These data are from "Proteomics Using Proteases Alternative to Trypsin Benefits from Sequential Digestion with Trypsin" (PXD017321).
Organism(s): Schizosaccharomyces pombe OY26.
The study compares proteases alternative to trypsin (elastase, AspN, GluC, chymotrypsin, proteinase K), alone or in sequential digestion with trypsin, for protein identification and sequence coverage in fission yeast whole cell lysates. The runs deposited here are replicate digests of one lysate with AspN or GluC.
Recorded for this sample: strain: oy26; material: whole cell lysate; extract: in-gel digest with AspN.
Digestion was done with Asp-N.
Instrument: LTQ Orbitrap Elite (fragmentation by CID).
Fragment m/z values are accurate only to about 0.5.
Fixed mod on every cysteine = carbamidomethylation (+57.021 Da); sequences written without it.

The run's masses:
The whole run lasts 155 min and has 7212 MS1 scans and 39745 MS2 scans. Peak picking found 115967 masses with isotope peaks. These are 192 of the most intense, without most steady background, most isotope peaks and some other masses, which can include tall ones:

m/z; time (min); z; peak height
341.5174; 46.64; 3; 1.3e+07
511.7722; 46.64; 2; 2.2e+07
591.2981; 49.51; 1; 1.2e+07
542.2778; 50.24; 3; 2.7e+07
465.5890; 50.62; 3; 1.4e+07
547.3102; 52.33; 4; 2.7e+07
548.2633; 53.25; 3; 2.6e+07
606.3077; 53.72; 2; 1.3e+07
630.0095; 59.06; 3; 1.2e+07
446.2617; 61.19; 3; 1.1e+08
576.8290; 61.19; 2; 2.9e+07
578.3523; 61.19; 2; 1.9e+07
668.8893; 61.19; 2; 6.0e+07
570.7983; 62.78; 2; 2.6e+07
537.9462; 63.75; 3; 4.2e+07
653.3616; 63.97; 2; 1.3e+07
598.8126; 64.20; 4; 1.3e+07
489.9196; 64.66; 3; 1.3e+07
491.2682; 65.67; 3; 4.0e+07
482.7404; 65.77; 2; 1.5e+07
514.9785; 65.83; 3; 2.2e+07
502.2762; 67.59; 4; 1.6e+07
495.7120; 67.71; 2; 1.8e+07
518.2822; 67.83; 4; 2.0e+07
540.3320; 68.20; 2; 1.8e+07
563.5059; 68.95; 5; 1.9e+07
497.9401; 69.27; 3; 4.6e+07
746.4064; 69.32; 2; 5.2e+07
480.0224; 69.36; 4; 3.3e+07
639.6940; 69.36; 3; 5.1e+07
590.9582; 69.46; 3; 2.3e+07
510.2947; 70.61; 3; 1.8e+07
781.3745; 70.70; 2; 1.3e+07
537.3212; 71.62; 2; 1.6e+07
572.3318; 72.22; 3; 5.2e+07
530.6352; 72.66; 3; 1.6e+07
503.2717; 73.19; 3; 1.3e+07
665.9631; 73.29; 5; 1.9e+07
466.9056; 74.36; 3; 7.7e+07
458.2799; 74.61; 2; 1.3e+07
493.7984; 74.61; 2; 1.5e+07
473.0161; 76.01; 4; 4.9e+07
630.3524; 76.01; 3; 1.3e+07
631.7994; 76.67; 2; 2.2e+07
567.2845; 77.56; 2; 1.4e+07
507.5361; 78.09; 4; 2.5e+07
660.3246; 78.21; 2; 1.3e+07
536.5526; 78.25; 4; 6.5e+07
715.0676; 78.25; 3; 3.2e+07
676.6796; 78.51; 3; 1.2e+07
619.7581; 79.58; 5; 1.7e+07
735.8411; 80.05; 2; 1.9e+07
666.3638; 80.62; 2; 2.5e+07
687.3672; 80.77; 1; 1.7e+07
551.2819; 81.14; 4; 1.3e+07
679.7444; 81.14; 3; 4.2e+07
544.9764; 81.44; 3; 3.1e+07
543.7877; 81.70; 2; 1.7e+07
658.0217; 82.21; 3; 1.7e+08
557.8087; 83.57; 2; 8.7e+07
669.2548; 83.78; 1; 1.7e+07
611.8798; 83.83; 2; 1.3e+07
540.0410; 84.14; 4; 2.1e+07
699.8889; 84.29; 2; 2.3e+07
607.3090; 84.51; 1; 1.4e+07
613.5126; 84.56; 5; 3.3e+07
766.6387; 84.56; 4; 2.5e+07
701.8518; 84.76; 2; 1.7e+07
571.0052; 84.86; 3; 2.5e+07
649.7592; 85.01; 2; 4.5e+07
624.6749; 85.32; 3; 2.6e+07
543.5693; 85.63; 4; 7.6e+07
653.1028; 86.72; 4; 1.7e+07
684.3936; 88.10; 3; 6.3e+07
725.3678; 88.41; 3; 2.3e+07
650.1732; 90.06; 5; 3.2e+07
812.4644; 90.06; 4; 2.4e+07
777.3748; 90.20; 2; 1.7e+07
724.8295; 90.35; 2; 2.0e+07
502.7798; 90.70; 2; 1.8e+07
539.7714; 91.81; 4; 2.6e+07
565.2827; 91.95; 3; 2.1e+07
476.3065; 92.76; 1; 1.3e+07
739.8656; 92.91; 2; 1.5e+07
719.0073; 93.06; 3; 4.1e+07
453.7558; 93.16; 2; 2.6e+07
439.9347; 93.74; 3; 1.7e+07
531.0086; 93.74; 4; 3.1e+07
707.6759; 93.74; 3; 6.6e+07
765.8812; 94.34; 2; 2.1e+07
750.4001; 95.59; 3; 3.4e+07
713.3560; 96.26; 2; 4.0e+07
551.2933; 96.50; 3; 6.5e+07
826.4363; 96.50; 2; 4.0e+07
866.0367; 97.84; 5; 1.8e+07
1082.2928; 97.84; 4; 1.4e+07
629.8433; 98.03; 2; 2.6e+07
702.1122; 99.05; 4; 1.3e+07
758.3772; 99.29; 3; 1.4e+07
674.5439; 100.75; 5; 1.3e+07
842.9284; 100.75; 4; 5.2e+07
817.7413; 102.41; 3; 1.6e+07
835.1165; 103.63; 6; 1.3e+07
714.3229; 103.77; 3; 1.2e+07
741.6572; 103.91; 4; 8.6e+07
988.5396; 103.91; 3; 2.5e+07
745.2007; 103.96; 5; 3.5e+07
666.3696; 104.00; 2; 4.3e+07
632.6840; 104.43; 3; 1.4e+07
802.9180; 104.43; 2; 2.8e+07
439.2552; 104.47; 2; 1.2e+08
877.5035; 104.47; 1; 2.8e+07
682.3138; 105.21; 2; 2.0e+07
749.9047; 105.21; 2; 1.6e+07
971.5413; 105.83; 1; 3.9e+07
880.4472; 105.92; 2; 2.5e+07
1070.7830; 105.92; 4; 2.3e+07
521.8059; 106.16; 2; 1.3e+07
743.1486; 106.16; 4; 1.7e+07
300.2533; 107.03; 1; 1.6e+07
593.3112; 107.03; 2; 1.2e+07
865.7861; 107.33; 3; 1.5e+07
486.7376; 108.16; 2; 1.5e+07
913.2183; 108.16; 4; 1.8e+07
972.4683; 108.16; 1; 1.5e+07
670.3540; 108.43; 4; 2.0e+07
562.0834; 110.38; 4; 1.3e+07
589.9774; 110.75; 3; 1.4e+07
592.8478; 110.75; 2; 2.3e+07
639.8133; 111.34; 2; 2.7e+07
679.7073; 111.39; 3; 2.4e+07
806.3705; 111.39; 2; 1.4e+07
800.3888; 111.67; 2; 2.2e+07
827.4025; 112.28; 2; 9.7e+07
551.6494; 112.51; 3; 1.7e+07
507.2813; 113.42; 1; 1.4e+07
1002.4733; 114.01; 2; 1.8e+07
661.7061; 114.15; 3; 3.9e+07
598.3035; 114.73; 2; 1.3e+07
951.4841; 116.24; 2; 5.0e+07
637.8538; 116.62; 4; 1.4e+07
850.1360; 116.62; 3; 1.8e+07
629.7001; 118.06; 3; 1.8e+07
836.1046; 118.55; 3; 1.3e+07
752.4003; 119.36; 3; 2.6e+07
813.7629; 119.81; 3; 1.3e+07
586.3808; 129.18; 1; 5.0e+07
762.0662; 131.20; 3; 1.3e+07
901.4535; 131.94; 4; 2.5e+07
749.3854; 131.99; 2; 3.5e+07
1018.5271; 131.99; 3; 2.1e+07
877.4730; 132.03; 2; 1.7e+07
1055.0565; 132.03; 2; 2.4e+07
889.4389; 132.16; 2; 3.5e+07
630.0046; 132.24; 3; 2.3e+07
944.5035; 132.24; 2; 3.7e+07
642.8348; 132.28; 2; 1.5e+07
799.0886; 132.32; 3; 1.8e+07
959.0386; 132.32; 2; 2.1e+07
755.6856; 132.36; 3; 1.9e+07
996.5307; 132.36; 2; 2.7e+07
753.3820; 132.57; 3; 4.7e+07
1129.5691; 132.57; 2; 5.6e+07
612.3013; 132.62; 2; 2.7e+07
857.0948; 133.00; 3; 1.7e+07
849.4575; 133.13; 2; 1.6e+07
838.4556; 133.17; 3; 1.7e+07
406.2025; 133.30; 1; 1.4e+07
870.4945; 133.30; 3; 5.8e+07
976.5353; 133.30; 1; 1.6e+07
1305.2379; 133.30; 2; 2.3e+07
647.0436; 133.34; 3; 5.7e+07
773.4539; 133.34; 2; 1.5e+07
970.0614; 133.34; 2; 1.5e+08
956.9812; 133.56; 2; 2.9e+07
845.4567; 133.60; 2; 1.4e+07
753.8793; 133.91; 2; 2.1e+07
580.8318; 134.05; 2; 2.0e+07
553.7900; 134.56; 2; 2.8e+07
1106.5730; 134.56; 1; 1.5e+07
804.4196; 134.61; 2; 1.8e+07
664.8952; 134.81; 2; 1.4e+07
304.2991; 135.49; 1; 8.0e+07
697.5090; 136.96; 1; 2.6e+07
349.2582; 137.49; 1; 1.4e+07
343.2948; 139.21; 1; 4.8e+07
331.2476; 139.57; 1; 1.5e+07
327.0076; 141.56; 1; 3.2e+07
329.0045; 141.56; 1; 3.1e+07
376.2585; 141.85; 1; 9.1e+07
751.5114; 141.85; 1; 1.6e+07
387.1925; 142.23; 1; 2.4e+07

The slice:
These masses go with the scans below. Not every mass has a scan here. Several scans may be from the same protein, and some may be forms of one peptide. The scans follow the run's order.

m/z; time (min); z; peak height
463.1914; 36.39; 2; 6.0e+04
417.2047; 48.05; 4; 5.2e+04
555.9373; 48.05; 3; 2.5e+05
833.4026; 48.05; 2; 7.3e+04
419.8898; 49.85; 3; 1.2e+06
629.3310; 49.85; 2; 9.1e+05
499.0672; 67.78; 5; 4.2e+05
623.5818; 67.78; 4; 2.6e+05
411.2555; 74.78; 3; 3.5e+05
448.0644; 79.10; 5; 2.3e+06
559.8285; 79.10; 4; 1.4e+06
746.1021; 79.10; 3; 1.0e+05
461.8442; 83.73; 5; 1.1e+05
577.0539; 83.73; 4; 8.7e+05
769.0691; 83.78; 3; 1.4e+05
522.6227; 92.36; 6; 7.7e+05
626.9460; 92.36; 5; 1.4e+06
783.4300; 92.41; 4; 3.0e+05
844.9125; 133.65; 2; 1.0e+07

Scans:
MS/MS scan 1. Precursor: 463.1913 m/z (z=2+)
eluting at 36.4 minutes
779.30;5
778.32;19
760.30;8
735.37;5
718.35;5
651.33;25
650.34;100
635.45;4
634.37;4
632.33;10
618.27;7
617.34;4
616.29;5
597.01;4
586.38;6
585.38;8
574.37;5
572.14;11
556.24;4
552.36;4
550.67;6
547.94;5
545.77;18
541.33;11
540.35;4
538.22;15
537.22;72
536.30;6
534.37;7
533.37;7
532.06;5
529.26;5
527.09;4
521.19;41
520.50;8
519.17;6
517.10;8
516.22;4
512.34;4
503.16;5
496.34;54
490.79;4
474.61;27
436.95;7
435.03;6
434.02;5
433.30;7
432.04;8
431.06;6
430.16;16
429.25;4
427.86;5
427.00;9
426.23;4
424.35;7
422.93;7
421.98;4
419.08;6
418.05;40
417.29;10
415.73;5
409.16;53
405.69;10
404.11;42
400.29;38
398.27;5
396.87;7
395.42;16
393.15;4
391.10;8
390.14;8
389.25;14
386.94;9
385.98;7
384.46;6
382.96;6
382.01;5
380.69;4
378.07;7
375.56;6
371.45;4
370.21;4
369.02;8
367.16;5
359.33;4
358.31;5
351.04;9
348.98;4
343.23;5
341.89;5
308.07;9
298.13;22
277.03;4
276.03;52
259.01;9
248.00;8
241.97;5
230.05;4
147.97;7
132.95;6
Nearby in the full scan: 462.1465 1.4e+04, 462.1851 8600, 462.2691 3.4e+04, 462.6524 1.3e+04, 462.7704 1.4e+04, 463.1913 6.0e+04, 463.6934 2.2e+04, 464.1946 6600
Proposed sequence: DCIKTCE
Certainty: confident, 99%
Could also be: none found
Marked peaks: [(147.97, "y1+"), (248.00, "a2+"), (276.03, "b2+"), (308.07, "y2+"), (389.25, "b3+"), (405.69, "y6++"), (409.16, "y3+"), (537.22, "y4+"), (538.22, "y4+ isotope"), (618.27, "b5+"), (632.33, "y5-H2O+"), (650.34, "y5+"), (651.33, "y5+ isotope"), (760.30, "b6-H2O+"), (778.32, "b6+"), (779.30, "b6+ isotope")]

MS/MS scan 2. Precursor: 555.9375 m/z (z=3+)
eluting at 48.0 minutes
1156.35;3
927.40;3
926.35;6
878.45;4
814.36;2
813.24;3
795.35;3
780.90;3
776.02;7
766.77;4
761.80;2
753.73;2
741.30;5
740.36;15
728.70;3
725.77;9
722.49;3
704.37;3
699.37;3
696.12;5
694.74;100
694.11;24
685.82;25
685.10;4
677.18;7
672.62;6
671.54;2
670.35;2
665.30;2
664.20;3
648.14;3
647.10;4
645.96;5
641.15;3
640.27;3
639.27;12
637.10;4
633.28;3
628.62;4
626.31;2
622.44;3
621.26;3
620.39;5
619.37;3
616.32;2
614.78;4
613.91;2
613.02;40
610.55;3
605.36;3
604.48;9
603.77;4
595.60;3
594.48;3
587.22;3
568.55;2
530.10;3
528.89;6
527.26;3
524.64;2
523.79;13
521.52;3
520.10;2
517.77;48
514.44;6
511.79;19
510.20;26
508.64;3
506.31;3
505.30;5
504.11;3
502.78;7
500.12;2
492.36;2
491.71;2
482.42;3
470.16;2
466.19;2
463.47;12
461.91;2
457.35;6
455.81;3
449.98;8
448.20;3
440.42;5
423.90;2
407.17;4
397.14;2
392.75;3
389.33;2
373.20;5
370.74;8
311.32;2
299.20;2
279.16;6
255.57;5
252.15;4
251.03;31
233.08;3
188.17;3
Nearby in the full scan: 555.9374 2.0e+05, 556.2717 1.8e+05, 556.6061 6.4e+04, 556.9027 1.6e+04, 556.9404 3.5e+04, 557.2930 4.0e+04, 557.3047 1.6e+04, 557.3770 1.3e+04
Proposed sequence: DYYQRSLTEHRTP
Certainty: confident, 99%
Could also be: none found
Marked peaks: [(251.03, "a2+"), (373.20, "y3+"), (407.17, "b6++"), (463.47, "y11+++ or b7++"), (510.20, "y4+"), (517.77, "y12+++ or b12+++"), (604.48, "y10-NH3++"), (613.02, "y10++"), (639.27, "y5+"), (640.27, "y5+ isotope"), (685.82, "y11-NH3++ or y11-H2O++"), (694.74, "y11++"), (725.77, "b11++"), (740.36, "y6+"), (741.30, "y6+ isotope"), (813.24, "b6+"), (814.36, "b6+ isotope"), (926.35, "b7+"), (927.40, "b7+ isotope")]

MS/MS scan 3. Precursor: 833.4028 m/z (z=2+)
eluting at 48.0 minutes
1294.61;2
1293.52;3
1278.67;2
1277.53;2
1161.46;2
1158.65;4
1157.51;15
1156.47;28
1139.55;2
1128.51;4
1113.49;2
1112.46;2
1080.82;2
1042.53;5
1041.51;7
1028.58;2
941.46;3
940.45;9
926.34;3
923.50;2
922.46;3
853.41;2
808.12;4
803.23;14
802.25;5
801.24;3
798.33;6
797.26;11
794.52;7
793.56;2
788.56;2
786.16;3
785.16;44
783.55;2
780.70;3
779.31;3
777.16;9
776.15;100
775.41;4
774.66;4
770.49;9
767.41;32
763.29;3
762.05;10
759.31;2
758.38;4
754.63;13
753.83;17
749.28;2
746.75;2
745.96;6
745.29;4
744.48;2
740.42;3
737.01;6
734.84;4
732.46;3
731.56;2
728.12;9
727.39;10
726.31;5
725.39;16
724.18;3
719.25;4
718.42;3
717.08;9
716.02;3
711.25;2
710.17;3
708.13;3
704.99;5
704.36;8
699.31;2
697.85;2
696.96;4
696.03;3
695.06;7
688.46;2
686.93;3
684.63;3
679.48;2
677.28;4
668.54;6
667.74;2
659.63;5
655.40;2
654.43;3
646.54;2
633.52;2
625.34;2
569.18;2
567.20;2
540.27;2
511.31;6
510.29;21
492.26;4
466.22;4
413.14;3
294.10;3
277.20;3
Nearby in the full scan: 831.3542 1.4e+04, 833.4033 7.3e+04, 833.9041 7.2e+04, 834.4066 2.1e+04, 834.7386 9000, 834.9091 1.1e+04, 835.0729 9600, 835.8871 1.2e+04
The same neutral mass as scan 2, in a different charge state and at about the same time. The peaks in common include that scan's b7+, b11++, y4+ and y6+.
Proposed sequence: DYYQRSLTEHRTP
Certainty: confident, 99%
Could also be: none found
Marked peaks: [(492.26, "y4-H2O+"), (510.29, "y4+"), (511.31, "y4+ isotope"), (725.39, "b11++"), (740.42, "y6+"), (776.15, "y12++ or b12++"), (853.41, "y7+"), (922.46, "y8-H2O+"), (926.34, "b7+"), (940.45, "y8+"), (941.46, "y8+ isotope"), (1139.55, "b9-NH3+"), (1156.47, "b9+"), (1157.51, "b9+ isotope"), (1293.52, "b10+"), (1294.61, "b10+ isotope")]

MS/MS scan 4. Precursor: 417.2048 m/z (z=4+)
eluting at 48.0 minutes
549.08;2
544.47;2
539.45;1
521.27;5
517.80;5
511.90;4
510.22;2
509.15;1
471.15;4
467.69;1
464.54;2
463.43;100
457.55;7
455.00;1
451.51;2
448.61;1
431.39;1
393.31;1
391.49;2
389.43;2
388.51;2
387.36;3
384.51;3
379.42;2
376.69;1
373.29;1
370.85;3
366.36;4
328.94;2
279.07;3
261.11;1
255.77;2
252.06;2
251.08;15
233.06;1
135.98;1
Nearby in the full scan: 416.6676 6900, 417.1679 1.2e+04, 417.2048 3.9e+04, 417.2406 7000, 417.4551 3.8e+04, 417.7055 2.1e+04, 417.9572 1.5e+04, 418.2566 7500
Proposed sequence: DYYQRSLTEHRTP
Certainty: confident, 99%
Could also be: none found
Marked peaks: [(251.08, "a2+"), (279.07, "b2+"), (370.85, "y6++"), (463.43, "y11+++ or b7++")]

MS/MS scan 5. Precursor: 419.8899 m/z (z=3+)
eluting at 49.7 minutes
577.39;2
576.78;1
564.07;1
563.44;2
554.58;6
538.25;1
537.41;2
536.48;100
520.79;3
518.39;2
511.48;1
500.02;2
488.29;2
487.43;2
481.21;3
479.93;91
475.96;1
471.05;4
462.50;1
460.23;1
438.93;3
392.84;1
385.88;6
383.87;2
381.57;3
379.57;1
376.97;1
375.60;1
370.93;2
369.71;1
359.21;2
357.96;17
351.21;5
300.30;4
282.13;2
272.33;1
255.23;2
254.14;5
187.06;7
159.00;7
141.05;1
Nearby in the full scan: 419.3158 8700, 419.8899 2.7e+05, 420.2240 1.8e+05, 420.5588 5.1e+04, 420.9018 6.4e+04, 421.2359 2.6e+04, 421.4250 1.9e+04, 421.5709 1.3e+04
Proposed sequence: DAIEQGRELRA
Certainty: confident, 99%
Could also be: none found
Marked peaks: [(159.00, "a2+"), (187.06, "b2+"), (282.13, "b3-H2O+"), (300.30, "b3+"), (351.21, "y6++"), (357.96, "y9+++"), (385.88, "b7++"), (479.93, "y8++"), (536.48, "y9++")]

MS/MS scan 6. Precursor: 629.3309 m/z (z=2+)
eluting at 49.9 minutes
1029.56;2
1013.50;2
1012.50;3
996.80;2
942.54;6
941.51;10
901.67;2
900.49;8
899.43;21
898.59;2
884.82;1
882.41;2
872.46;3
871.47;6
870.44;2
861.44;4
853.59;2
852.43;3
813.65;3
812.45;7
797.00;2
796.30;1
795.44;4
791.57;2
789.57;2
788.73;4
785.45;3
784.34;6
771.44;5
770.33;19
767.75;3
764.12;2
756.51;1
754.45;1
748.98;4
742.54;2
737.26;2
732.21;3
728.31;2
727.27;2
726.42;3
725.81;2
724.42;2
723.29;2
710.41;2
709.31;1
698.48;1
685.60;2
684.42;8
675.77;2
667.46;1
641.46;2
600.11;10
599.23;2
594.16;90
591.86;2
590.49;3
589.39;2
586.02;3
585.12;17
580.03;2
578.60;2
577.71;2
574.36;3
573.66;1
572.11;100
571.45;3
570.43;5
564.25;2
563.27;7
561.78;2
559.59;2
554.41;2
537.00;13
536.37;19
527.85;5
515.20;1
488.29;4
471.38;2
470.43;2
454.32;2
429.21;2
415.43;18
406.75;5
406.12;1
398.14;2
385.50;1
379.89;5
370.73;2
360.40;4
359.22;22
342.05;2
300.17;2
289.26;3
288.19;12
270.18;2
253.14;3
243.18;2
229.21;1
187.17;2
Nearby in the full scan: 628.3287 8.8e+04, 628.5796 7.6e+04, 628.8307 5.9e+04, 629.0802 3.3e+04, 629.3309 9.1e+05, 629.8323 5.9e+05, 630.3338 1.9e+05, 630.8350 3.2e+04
Proposed sequence: DAIEQGRELRA
Certainty: confident, 99%
Could also be: none found
Marked peaks: [(300.17, "b3+"), (359.22, "y3+"), (360.40, "y3+ isotope"), (415.43, "y7++"), (488.29, "y4+"), (536.37, "y9++"), (572.11, "y10++"), (585.12, "b10++"), (684.42, "y6-NH3+"), (685.60, "y6-NH3+ isotope"), (770.33, "b7+"), (771.44, "b7+ isotope"), (812.45, "y7-NH3+"), (899.43, "b8+"), (900.49, "b8+ isotope"), (941.51, "y8-NH3+"), (942.54, "y8-NH3+ isotope"), (1012.50, "b9+"), (1013.50, "b9+ isotope")]

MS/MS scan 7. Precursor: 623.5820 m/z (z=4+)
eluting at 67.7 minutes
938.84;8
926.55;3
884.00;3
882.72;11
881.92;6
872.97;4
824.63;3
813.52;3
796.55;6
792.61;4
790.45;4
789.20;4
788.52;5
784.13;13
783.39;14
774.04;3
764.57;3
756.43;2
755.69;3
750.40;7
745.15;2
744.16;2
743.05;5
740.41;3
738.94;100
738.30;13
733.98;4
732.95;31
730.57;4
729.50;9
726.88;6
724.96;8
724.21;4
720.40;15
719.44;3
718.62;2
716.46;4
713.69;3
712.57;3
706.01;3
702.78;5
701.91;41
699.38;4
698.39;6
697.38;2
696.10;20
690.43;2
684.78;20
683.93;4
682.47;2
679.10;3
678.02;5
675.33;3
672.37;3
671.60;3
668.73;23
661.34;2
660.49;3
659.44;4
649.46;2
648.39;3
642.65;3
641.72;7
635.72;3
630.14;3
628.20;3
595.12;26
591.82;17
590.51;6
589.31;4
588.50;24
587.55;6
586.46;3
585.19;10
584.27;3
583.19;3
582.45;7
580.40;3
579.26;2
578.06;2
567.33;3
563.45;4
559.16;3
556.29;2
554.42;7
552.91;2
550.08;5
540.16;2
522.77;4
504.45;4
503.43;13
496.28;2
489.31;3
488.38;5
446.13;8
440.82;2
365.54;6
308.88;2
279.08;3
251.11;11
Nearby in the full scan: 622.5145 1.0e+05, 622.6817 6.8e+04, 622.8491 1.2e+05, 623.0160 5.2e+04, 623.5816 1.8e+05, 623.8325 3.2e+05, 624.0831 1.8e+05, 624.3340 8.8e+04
Proposed sequence: DYYQRSLTEHRTPDILSRLK
Certainty: confident, 99%
Could also be: none found
Marked peaks: [(251.11, "a2+"), (279.08, "b2+"), (446.13, "y11+++"), (503.43, "y4+"), (504.45, "y4+ isotope"), (588.50, "b14+++"), (668.73, "y11++"), (729.50, "y6+"), (730.57, "y6+ isotope"), (732.95, "y12++"), (783.39, "y13++")]

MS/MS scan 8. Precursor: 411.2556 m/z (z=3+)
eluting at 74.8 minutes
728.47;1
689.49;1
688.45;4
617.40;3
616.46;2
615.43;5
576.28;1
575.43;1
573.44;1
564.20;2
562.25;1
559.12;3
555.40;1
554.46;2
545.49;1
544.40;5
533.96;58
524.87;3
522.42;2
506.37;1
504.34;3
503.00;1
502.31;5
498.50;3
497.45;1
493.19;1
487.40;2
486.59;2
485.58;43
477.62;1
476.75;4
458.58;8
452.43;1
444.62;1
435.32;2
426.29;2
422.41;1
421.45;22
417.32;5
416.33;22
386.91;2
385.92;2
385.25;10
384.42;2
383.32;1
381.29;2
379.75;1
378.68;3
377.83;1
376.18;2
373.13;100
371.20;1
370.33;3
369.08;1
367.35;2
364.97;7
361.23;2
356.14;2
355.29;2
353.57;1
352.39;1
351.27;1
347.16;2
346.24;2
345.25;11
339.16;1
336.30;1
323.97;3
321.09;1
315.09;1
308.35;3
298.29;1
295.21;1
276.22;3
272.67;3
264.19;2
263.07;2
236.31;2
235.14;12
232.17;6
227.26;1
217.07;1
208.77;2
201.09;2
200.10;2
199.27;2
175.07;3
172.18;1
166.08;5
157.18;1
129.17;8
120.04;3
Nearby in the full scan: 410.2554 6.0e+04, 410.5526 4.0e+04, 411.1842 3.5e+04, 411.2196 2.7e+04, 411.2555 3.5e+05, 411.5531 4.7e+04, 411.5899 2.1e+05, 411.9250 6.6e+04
Proposed sequence: DFKLIAKALGR
Certainty: confident, 99%
Could also be: none found
Marked peaks: [(120.04, "immonium F"), (175.07, "y1+"), (232.17, "y2+"), (235.14, "a2+"), (272.67, "y5++"), (308.35, "y6++"), (345.25, "y3+"), (364.97, "y7++"), (373.13, "y10+++ or b3-H2O+"), (416.33, "y4+"), (417.32, "y4+ isotope"), (421.45, "y8++"), (485.58, "y9++"), (504.34, "b4+"), (544.40, "y5+"), (545.49, "y5+ isotope"), (559.12, "y10++"), (615.43, "y6+"), (616.46, "y6+ isotope"), (617.40, "b5+"), (688.45, "b6+"), (689.49, "b6+ isotope")]

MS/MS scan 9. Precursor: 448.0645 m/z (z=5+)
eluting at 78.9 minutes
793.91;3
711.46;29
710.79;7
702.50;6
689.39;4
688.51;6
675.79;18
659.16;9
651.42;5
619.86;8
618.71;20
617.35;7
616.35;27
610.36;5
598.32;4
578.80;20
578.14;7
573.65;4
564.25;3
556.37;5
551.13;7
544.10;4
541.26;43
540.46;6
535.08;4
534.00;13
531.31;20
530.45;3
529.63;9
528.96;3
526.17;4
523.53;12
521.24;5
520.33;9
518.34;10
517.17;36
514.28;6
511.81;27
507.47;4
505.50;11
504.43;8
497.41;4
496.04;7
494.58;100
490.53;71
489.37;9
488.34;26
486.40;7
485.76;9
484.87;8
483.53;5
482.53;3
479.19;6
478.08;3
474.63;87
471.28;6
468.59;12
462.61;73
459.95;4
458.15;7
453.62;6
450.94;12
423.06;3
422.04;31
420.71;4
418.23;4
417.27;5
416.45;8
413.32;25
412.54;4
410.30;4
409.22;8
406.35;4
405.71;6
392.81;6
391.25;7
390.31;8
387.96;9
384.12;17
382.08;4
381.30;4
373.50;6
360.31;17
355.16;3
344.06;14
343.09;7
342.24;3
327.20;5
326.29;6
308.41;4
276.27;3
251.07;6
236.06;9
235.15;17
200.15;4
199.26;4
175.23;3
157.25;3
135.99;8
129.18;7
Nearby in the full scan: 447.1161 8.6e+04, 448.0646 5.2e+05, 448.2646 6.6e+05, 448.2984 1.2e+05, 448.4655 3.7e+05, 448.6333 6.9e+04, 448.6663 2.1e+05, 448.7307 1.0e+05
Proposed sequence: DFKLIAKALGRLGTTYQKRG
Certainty: confident, 99%
Could also be: none found
Marked peaks: [(135.99, "immonium Y"), (235.15, "a2+"), (360.31, "y3+"), (450.94, "y12+++"), (474.63, "y13+++"), (488.34, "y4+"), (489.37, "y4+ isotope"), (504.43, "b4+"), (517.17, "y14+++"), (520.33, "b10-H2O++"), (529.63, "b10++ or b15+++"), (616.35, "y17+++"), (618.71, "y11++"), (651.42, "y5+"), (675.79, "y12++"), (688.51, "b6+")]

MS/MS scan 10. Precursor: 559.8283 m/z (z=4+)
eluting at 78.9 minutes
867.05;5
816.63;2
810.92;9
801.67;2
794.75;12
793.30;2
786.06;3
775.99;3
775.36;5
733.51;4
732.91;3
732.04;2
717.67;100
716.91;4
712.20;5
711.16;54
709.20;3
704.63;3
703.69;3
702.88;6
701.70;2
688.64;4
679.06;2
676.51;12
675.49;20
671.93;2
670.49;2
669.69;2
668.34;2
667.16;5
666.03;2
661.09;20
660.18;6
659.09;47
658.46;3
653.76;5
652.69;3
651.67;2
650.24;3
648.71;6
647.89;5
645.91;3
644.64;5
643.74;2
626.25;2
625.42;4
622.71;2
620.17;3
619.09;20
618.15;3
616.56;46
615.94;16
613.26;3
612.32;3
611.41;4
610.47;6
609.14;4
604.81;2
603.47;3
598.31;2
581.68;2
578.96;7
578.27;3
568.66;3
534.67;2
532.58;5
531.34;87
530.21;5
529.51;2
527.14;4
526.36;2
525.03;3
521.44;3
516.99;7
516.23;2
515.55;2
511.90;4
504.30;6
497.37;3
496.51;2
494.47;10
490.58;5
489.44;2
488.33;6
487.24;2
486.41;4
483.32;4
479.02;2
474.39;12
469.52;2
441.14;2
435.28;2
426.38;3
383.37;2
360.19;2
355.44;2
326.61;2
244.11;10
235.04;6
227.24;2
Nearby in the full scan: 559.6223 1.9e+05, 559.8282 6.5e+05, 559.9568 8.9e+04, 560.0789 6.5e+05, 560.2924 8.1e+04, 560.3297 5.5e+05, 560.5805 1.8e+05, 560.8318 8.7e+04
The same neutral mass as scan 9, at another charge and at about the same time. The peaks in common include that scan's b4+, y3+, y4+, y11++, y12++ and y13+++.
Proposed sequence: DFKLIAKALGRLGTTYQKRG
Certainty: confident, 99%
Could also be: none found
Marked peaks: [(360.19, "y3+"), (474.39, "y13+++"), (488.33, "y4+"), (489.44, "y4+ isotope"), (504.30, "b4+"), (619.09, "y11++"), (659.09, "y18+++"), (675.49, "y12++"), (711.16, "y13++"), (810.92, "y15++")]

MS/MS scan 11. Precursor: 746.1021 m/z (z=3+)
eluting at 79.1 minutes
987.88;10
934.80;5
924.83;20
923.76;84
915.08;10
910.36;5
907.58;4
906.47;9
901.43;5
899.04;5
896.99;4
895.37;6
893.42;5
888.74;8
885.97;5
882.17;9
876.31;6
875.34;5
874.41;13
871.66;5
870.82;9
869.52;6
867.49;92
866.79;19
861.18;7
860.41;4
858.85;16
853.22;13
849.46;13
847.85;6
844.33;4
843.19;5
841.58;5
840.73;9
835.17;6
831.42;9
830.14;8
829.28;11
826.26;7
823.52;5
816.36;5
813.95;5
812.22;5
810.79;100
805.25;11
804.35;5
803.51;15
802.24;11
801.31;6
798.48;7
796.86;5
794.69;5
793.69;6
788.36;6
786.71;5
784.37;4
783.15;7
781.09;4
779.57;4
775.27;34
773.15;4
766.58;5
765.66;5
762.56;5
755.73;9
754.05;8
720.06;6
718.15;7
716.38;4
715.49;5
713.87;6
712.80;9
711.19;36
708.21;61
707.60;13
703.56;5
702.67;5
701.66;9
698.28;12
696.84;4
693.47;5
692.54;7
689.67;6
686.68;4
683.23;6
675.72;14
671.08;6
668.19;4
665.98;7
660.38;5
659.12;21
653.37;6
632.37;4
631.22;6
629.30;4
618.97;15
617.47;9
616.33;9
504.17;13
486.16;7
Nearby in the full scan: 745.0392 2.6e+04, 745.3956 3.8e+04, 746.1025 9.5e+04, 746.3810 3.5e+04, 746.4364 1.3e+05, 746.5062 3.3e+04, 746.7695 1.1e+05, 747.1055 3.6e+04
Same neutral mass as scan 10, in a different charge state and at about the same time. Shared peaks include scan 10's b4+, y11++, y12++, y13++ and y15++.
Proposed sequence: DFKLIAKALGRLGTTYQKRG
Certainty: confident, 99%
Could also be: none found
Marked peaks: [(504.17, "b4+"), (616.33, "y17+++"), (618.97, "y11++"), (675.72, "y12++"), (708.21, "y19+++"), (711.19, "y13++"), (775.27, "y14++"), (810.79, "y15++"), (867.49, "y16++"), (923.76, "y17++"), (987.88, "y18++")]

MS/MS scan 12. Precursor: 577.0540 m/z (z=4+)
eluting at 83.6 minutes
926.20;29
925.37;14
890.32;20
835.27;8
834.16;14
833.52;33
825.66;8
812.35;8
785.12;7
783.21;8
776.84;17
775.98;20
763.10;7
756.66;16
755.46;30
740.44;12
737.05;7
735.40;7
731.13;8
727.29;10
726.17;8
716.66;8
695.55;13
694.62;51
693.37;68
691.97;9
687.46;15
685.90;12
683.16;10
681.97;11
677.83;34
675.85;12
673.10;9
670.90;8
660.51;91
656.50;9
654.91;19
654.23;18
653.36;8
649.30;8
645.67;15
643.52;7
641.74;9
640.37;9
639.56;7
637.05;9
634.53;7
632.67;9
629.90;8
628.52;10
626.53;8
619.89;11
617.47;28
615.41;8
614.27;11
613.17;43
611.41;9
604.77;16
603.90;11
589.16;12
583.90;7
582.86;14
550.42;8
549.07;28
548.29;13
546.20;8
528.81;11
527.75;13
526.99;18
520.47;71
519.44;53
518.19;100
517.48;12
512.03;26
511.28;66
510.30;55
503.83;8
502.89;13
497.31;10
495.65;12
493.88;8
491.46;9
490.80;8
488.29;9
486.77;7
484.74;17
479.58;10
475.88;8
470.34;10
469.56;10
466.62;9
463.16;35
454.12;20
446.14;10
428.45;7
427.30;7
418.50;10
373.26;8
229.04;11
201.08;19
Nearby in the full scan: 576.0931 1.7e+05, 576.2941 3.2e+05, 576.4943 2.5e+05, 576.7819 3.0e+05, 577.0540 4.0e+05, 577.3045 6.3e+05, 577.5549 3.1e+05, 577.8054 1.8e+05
Relative to scan 2, this peptide measures about 639.40 Da heavier. Shared peaks include that scan's y3+, y4+, y6+, y10++ and y11++.
Proposed sequence: DLVKAIDYYQRSLTEHRTP
Certainty: confident, 99%
Could also be: none found
Marked peaks: [(201.08, "a2+"), (229.04, "b2+"), (373.26, "y3+"), (427.30, "y7++"), (510.30, "y4+"), (549.07, "y9++"), (613.17, "y10++"), (640.37, "b6+"), (693.37, "y17+++"), (694.62, "y11++"), (740.44, "y6+"), (755.46, "b7+"), (756.66, "b7+ isotope"), (775.98, "y12++"), (833.52, "y13++"), (834.16, "b14++")]

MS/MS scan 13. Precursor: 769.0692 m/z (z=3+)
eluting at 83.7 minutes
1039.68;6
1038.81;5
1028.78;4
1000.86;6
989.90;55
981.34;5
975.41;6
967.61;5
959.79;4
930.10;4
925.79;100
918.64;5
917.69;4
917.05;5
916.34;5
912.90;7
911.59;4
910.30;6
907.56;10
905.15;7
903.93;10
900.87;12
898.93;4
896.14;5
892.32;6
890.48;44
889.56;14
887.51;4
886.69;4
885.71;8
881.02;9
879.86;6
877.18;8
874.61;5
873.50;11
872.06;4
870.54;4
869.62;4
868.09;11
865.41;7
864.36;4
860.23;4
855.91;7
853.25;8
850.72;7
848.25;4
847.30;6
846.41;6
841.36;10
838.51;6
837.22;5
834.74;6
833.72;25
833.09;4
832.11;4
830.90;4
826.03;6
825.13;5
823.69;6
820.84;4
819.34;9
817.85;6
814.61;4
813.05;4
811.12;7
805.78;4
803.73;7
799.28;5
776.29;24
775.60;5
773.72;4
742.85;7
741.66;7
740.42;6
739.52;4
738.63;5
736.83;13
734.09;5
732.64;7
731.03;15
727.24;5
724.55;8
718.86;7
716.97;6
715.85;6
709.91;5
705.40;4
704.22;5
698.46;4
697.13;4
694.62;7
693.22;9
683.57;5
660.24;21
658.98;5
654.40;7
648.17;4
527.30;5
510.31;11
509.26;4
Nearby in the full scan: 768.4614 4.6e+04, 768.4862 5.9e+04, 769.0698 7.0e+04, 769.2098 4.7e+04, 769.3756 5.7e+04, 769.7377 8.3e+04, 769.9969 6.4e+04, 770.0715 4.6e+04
Same neutral mass as scan 12, in a different charge state and at about the same time. Recurring here: scan 12's y4+, y6+, y12++ and y17+++.
Proposed sequence: DLVKAIDYYQRSLTEHRTP
Certainty: confident, 99%
Could also be: none found
Marked peaks: [(510.31, "y4+"), (527.30, "b5+"), (660.24, "y16+++"), (693.22, "y17+++"), (731.03, "y18+++ or b18+++"), (740.42, "y6+"), (776.29, "y12++"), (833.72, "y13++ or b14++"), (881.02, "y14-H2O++"), (925.79, "y15++"), (989.90, "y16++")]

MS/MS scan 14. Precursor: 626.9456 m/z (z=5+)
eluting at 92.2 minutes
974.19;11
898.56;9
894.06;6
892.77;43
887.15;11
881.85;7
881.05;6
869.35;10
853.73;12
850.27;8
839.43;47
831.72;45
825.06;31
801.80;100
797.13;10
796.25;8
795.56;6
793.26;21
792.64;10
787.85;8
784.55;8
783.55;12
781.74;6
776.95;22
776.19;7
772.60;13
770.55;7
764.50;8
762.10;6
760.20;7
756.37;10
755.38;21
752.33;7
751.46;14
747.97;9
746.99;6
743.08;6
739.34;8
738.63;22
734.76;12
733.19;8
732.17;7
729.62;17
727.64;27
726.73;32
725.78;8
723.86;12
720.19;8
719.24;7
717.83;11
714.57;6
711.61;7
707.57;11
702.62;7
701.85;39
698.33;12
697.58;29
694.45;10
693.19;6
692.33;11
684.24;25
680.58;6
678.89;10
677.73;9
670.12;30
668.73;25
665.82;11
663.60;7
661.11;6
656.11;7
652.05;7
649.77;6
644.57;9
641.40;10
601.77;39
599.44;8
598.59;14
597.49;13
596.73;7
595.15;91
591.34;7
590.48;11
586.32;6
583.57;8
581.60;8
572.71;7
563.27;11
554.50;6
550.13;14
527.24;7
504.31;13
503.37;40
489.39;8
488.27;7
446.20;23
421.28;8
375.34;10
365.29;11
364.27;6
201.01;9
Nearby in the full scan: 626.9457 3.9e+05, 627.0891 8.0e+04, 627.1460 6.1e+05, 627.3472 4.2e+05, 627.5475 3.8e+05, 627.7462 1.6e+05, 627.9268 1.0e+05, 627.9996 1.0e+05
Compared with scan 7, this peptide measures about 639.39 Da heavier. Recurring here: that scan's y4+ and y6+. Shifted by that mass, divided by the ion's charge: that scan's b14+++ to 801.80 (b20+++ here).
Proposed sequence: DLVKAIDYYQRSLTEHRTPDILSRLK
Certainty: confident, 99%
Could also be: none found
Marked peaks: [(503.37, "y4+"), (504.31, "y4+ isotope"), (527.24, "b5+"), (711.61, "y6-H2O+"), (726.73, "b12++"), (729.62, "y6+"), (755.38, "b7+"), (756.37, "b7+ isotope"), (783.55, "b13++ or y13++"), (801.80, "b20+++"), (825.06, "b14-H2O++"), (839.43, "b21+++"), (892.77, "y22+++"), (898.56, "b15++")]

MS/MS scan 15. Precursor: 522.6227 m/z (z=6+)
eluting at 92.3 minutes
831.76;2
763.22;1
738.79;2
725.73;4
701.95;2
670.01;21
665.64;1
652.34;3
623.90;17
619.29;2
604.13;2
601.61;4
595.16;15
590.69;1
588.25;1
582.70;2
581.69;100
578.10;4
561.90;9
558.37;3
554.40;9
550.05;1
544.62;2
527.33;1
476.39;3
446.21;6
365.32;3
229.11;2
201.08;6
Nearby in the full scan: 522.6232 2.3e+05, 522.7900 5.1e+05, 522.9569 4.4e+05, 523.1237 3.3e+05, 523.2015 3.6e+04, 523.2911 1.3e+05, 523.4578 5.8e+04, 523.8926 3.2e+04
Proposed sequence: DLVKAIDYYQRSLTEHRTPDILSRLK
Certainty: tentative, 60%
Could also be: none found
Marked peaks: [(201.08, "a2+"), (229.11, "b2+"), (365.32, "y6++"), (554.40, "y14-H2O+++")]

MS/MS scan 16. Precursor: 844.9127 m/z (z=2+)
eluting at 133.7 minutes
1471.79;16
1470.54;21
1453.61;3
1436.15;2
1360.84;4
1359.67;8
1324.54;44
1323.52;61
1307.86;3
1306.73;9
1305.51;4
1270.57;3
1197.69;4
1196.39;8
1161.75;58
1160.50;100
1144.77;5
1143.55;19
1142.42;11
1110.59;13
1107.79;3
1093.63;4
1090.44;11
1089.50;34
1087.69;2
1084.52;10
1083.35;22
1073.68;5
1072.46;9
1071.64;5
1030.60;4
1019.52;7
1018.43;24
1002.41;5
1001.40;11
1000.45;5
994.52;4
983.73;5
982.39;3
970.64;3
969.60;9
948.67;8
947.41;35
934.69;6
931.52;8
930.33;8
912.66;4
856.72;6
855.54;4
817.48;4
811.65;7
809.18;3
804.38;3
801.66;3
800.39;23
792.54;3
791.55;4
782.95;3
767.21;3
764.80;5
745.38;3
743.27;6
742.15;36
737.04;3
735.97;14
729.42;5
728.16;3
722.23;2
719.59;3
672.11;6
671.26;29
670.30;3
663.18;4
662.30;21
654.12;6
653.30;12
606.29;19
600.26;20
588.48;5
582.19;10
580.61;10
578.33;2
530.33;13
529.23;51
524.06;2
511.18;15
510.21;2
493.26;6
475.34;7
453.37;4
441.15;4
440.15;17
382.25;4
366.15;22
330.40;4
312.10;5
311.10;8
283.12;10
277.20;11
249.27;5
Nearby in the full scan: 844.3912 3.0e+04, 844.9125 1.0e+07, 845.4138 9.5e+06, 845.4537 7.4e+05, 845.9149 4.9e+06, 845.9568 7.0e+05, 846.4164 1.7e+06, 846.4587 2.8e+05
Proposed sequence: DITYLNNLAAAYFEA
Certainty: confident, 99%
Could also be: none found
Marked peaks: [(366.15, "y3+"), (493.26, "b4+"), (511.18, "y4-H2O+"), (529.23, "y4+"), (530.33, "y4+ isotope"), (578.33, "a5+"), (582.19, "y5-H2O+"), (600.26, "y5+"), (606.29, "b5+"), (653.30, "y6-H2O+"), (654.12, "y6-H2O+ isotope"), (671.26, "y6+"), (672.11, "y6+ isotope"), (742.15, "y7+"), (743.27, "y7+ isotope"), (930.33, "b8-NH3+"), (947.41, "b8+"), (969.60, "y9+"), (970.64, "y9+ isotope"), (1000.45, "b9-H2O+"), (1001.40, "b9-NH3+"), (1002.41, "b9-NH3+ isotope"), (1018.43, "b9+"), (1019.52, "b9+ isotope"), (1072.46, "b10-NH3+"), (1083.35, "y10+"), (1084.52, "y10+ isotope"), (1089.50, "b10+"), (1090.44, "b10+ isotope"), (1142.42, "b11-H2O+"), (1143.55, "b11-NH3+"), (1160.50, "b11+"), (1196.39, "y11+"), (1305.51, "b12-H2O+"), (1323.52, "b12+"), (1324.54, "b12+ isotope"), (1359.67, "y12+"), (1360.84, "y12+ isotope"), (1453.61, "b13-NH3+"), (1470.54, "b13+")]

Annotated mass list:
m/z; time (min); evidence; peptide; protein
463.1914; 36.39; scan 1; DCIKTCE; sti1
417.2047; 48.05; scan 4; DYYQRSLTEHRTP; sti1
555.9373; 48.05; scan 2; DYYQRSLTEHRTP; sti1
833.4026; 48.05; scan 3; DYYQRSLTEHRTP; sti1
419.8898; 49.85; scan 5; DAIEQGRELRA; sti1
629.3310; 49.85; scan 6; DAIEQGRELRA; sti1
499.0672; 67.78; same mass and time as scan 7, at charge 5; DYYQRSLTEHRTPDILSRLK; sti1
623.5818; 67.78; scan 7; DYYQRSLTEHRTPDILSRLK; sti1
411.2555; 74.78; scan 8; DFKLIAKALGR; sti1
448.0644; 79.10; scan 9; DFKLIAKALGRLGTTYQKRG; sti1
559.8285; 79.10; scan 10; DFKLIAKALGRLGTTYQKRG; sti1
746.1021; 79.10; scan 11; DFKLIAKALGRLGTTYQKRG; sti1
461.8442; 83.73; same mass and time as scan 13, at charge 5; DLVKAIDYYQRSLTEHRTP; sti1
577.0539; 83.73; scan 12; DLVKAIDYYQRSLTEHRTP; sti1
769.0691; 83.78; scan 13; DLVKAIDYYQRSLTEHRTP; sti1
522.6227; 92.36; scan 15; DLVKAIDYYQRSLTEHRTPDILSRLK (uncertain); sti1, if the peptide is right
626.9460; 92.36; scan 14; DLVKAIDYYQRSLTEHRTPDILSRLK; sti1
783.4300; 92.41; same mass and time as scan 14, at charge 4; DLVKAIDYYQRSLTEHRTPDILSRLK; sti1
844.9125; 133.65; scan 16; DITYLNNLAAAYFEA; sti1

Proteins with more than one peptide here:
- Scans 1, 2, 3, 4, 5, 6, 7, 8, 9, 10, 11, 12, 13, 14 and 16: 9 peptides of Heat shock protein sti1 homolog (sti1, Q9USI5). These scans cover residues 297-311 and 316-379 of its 591 residues. Scan 15 may belong here too.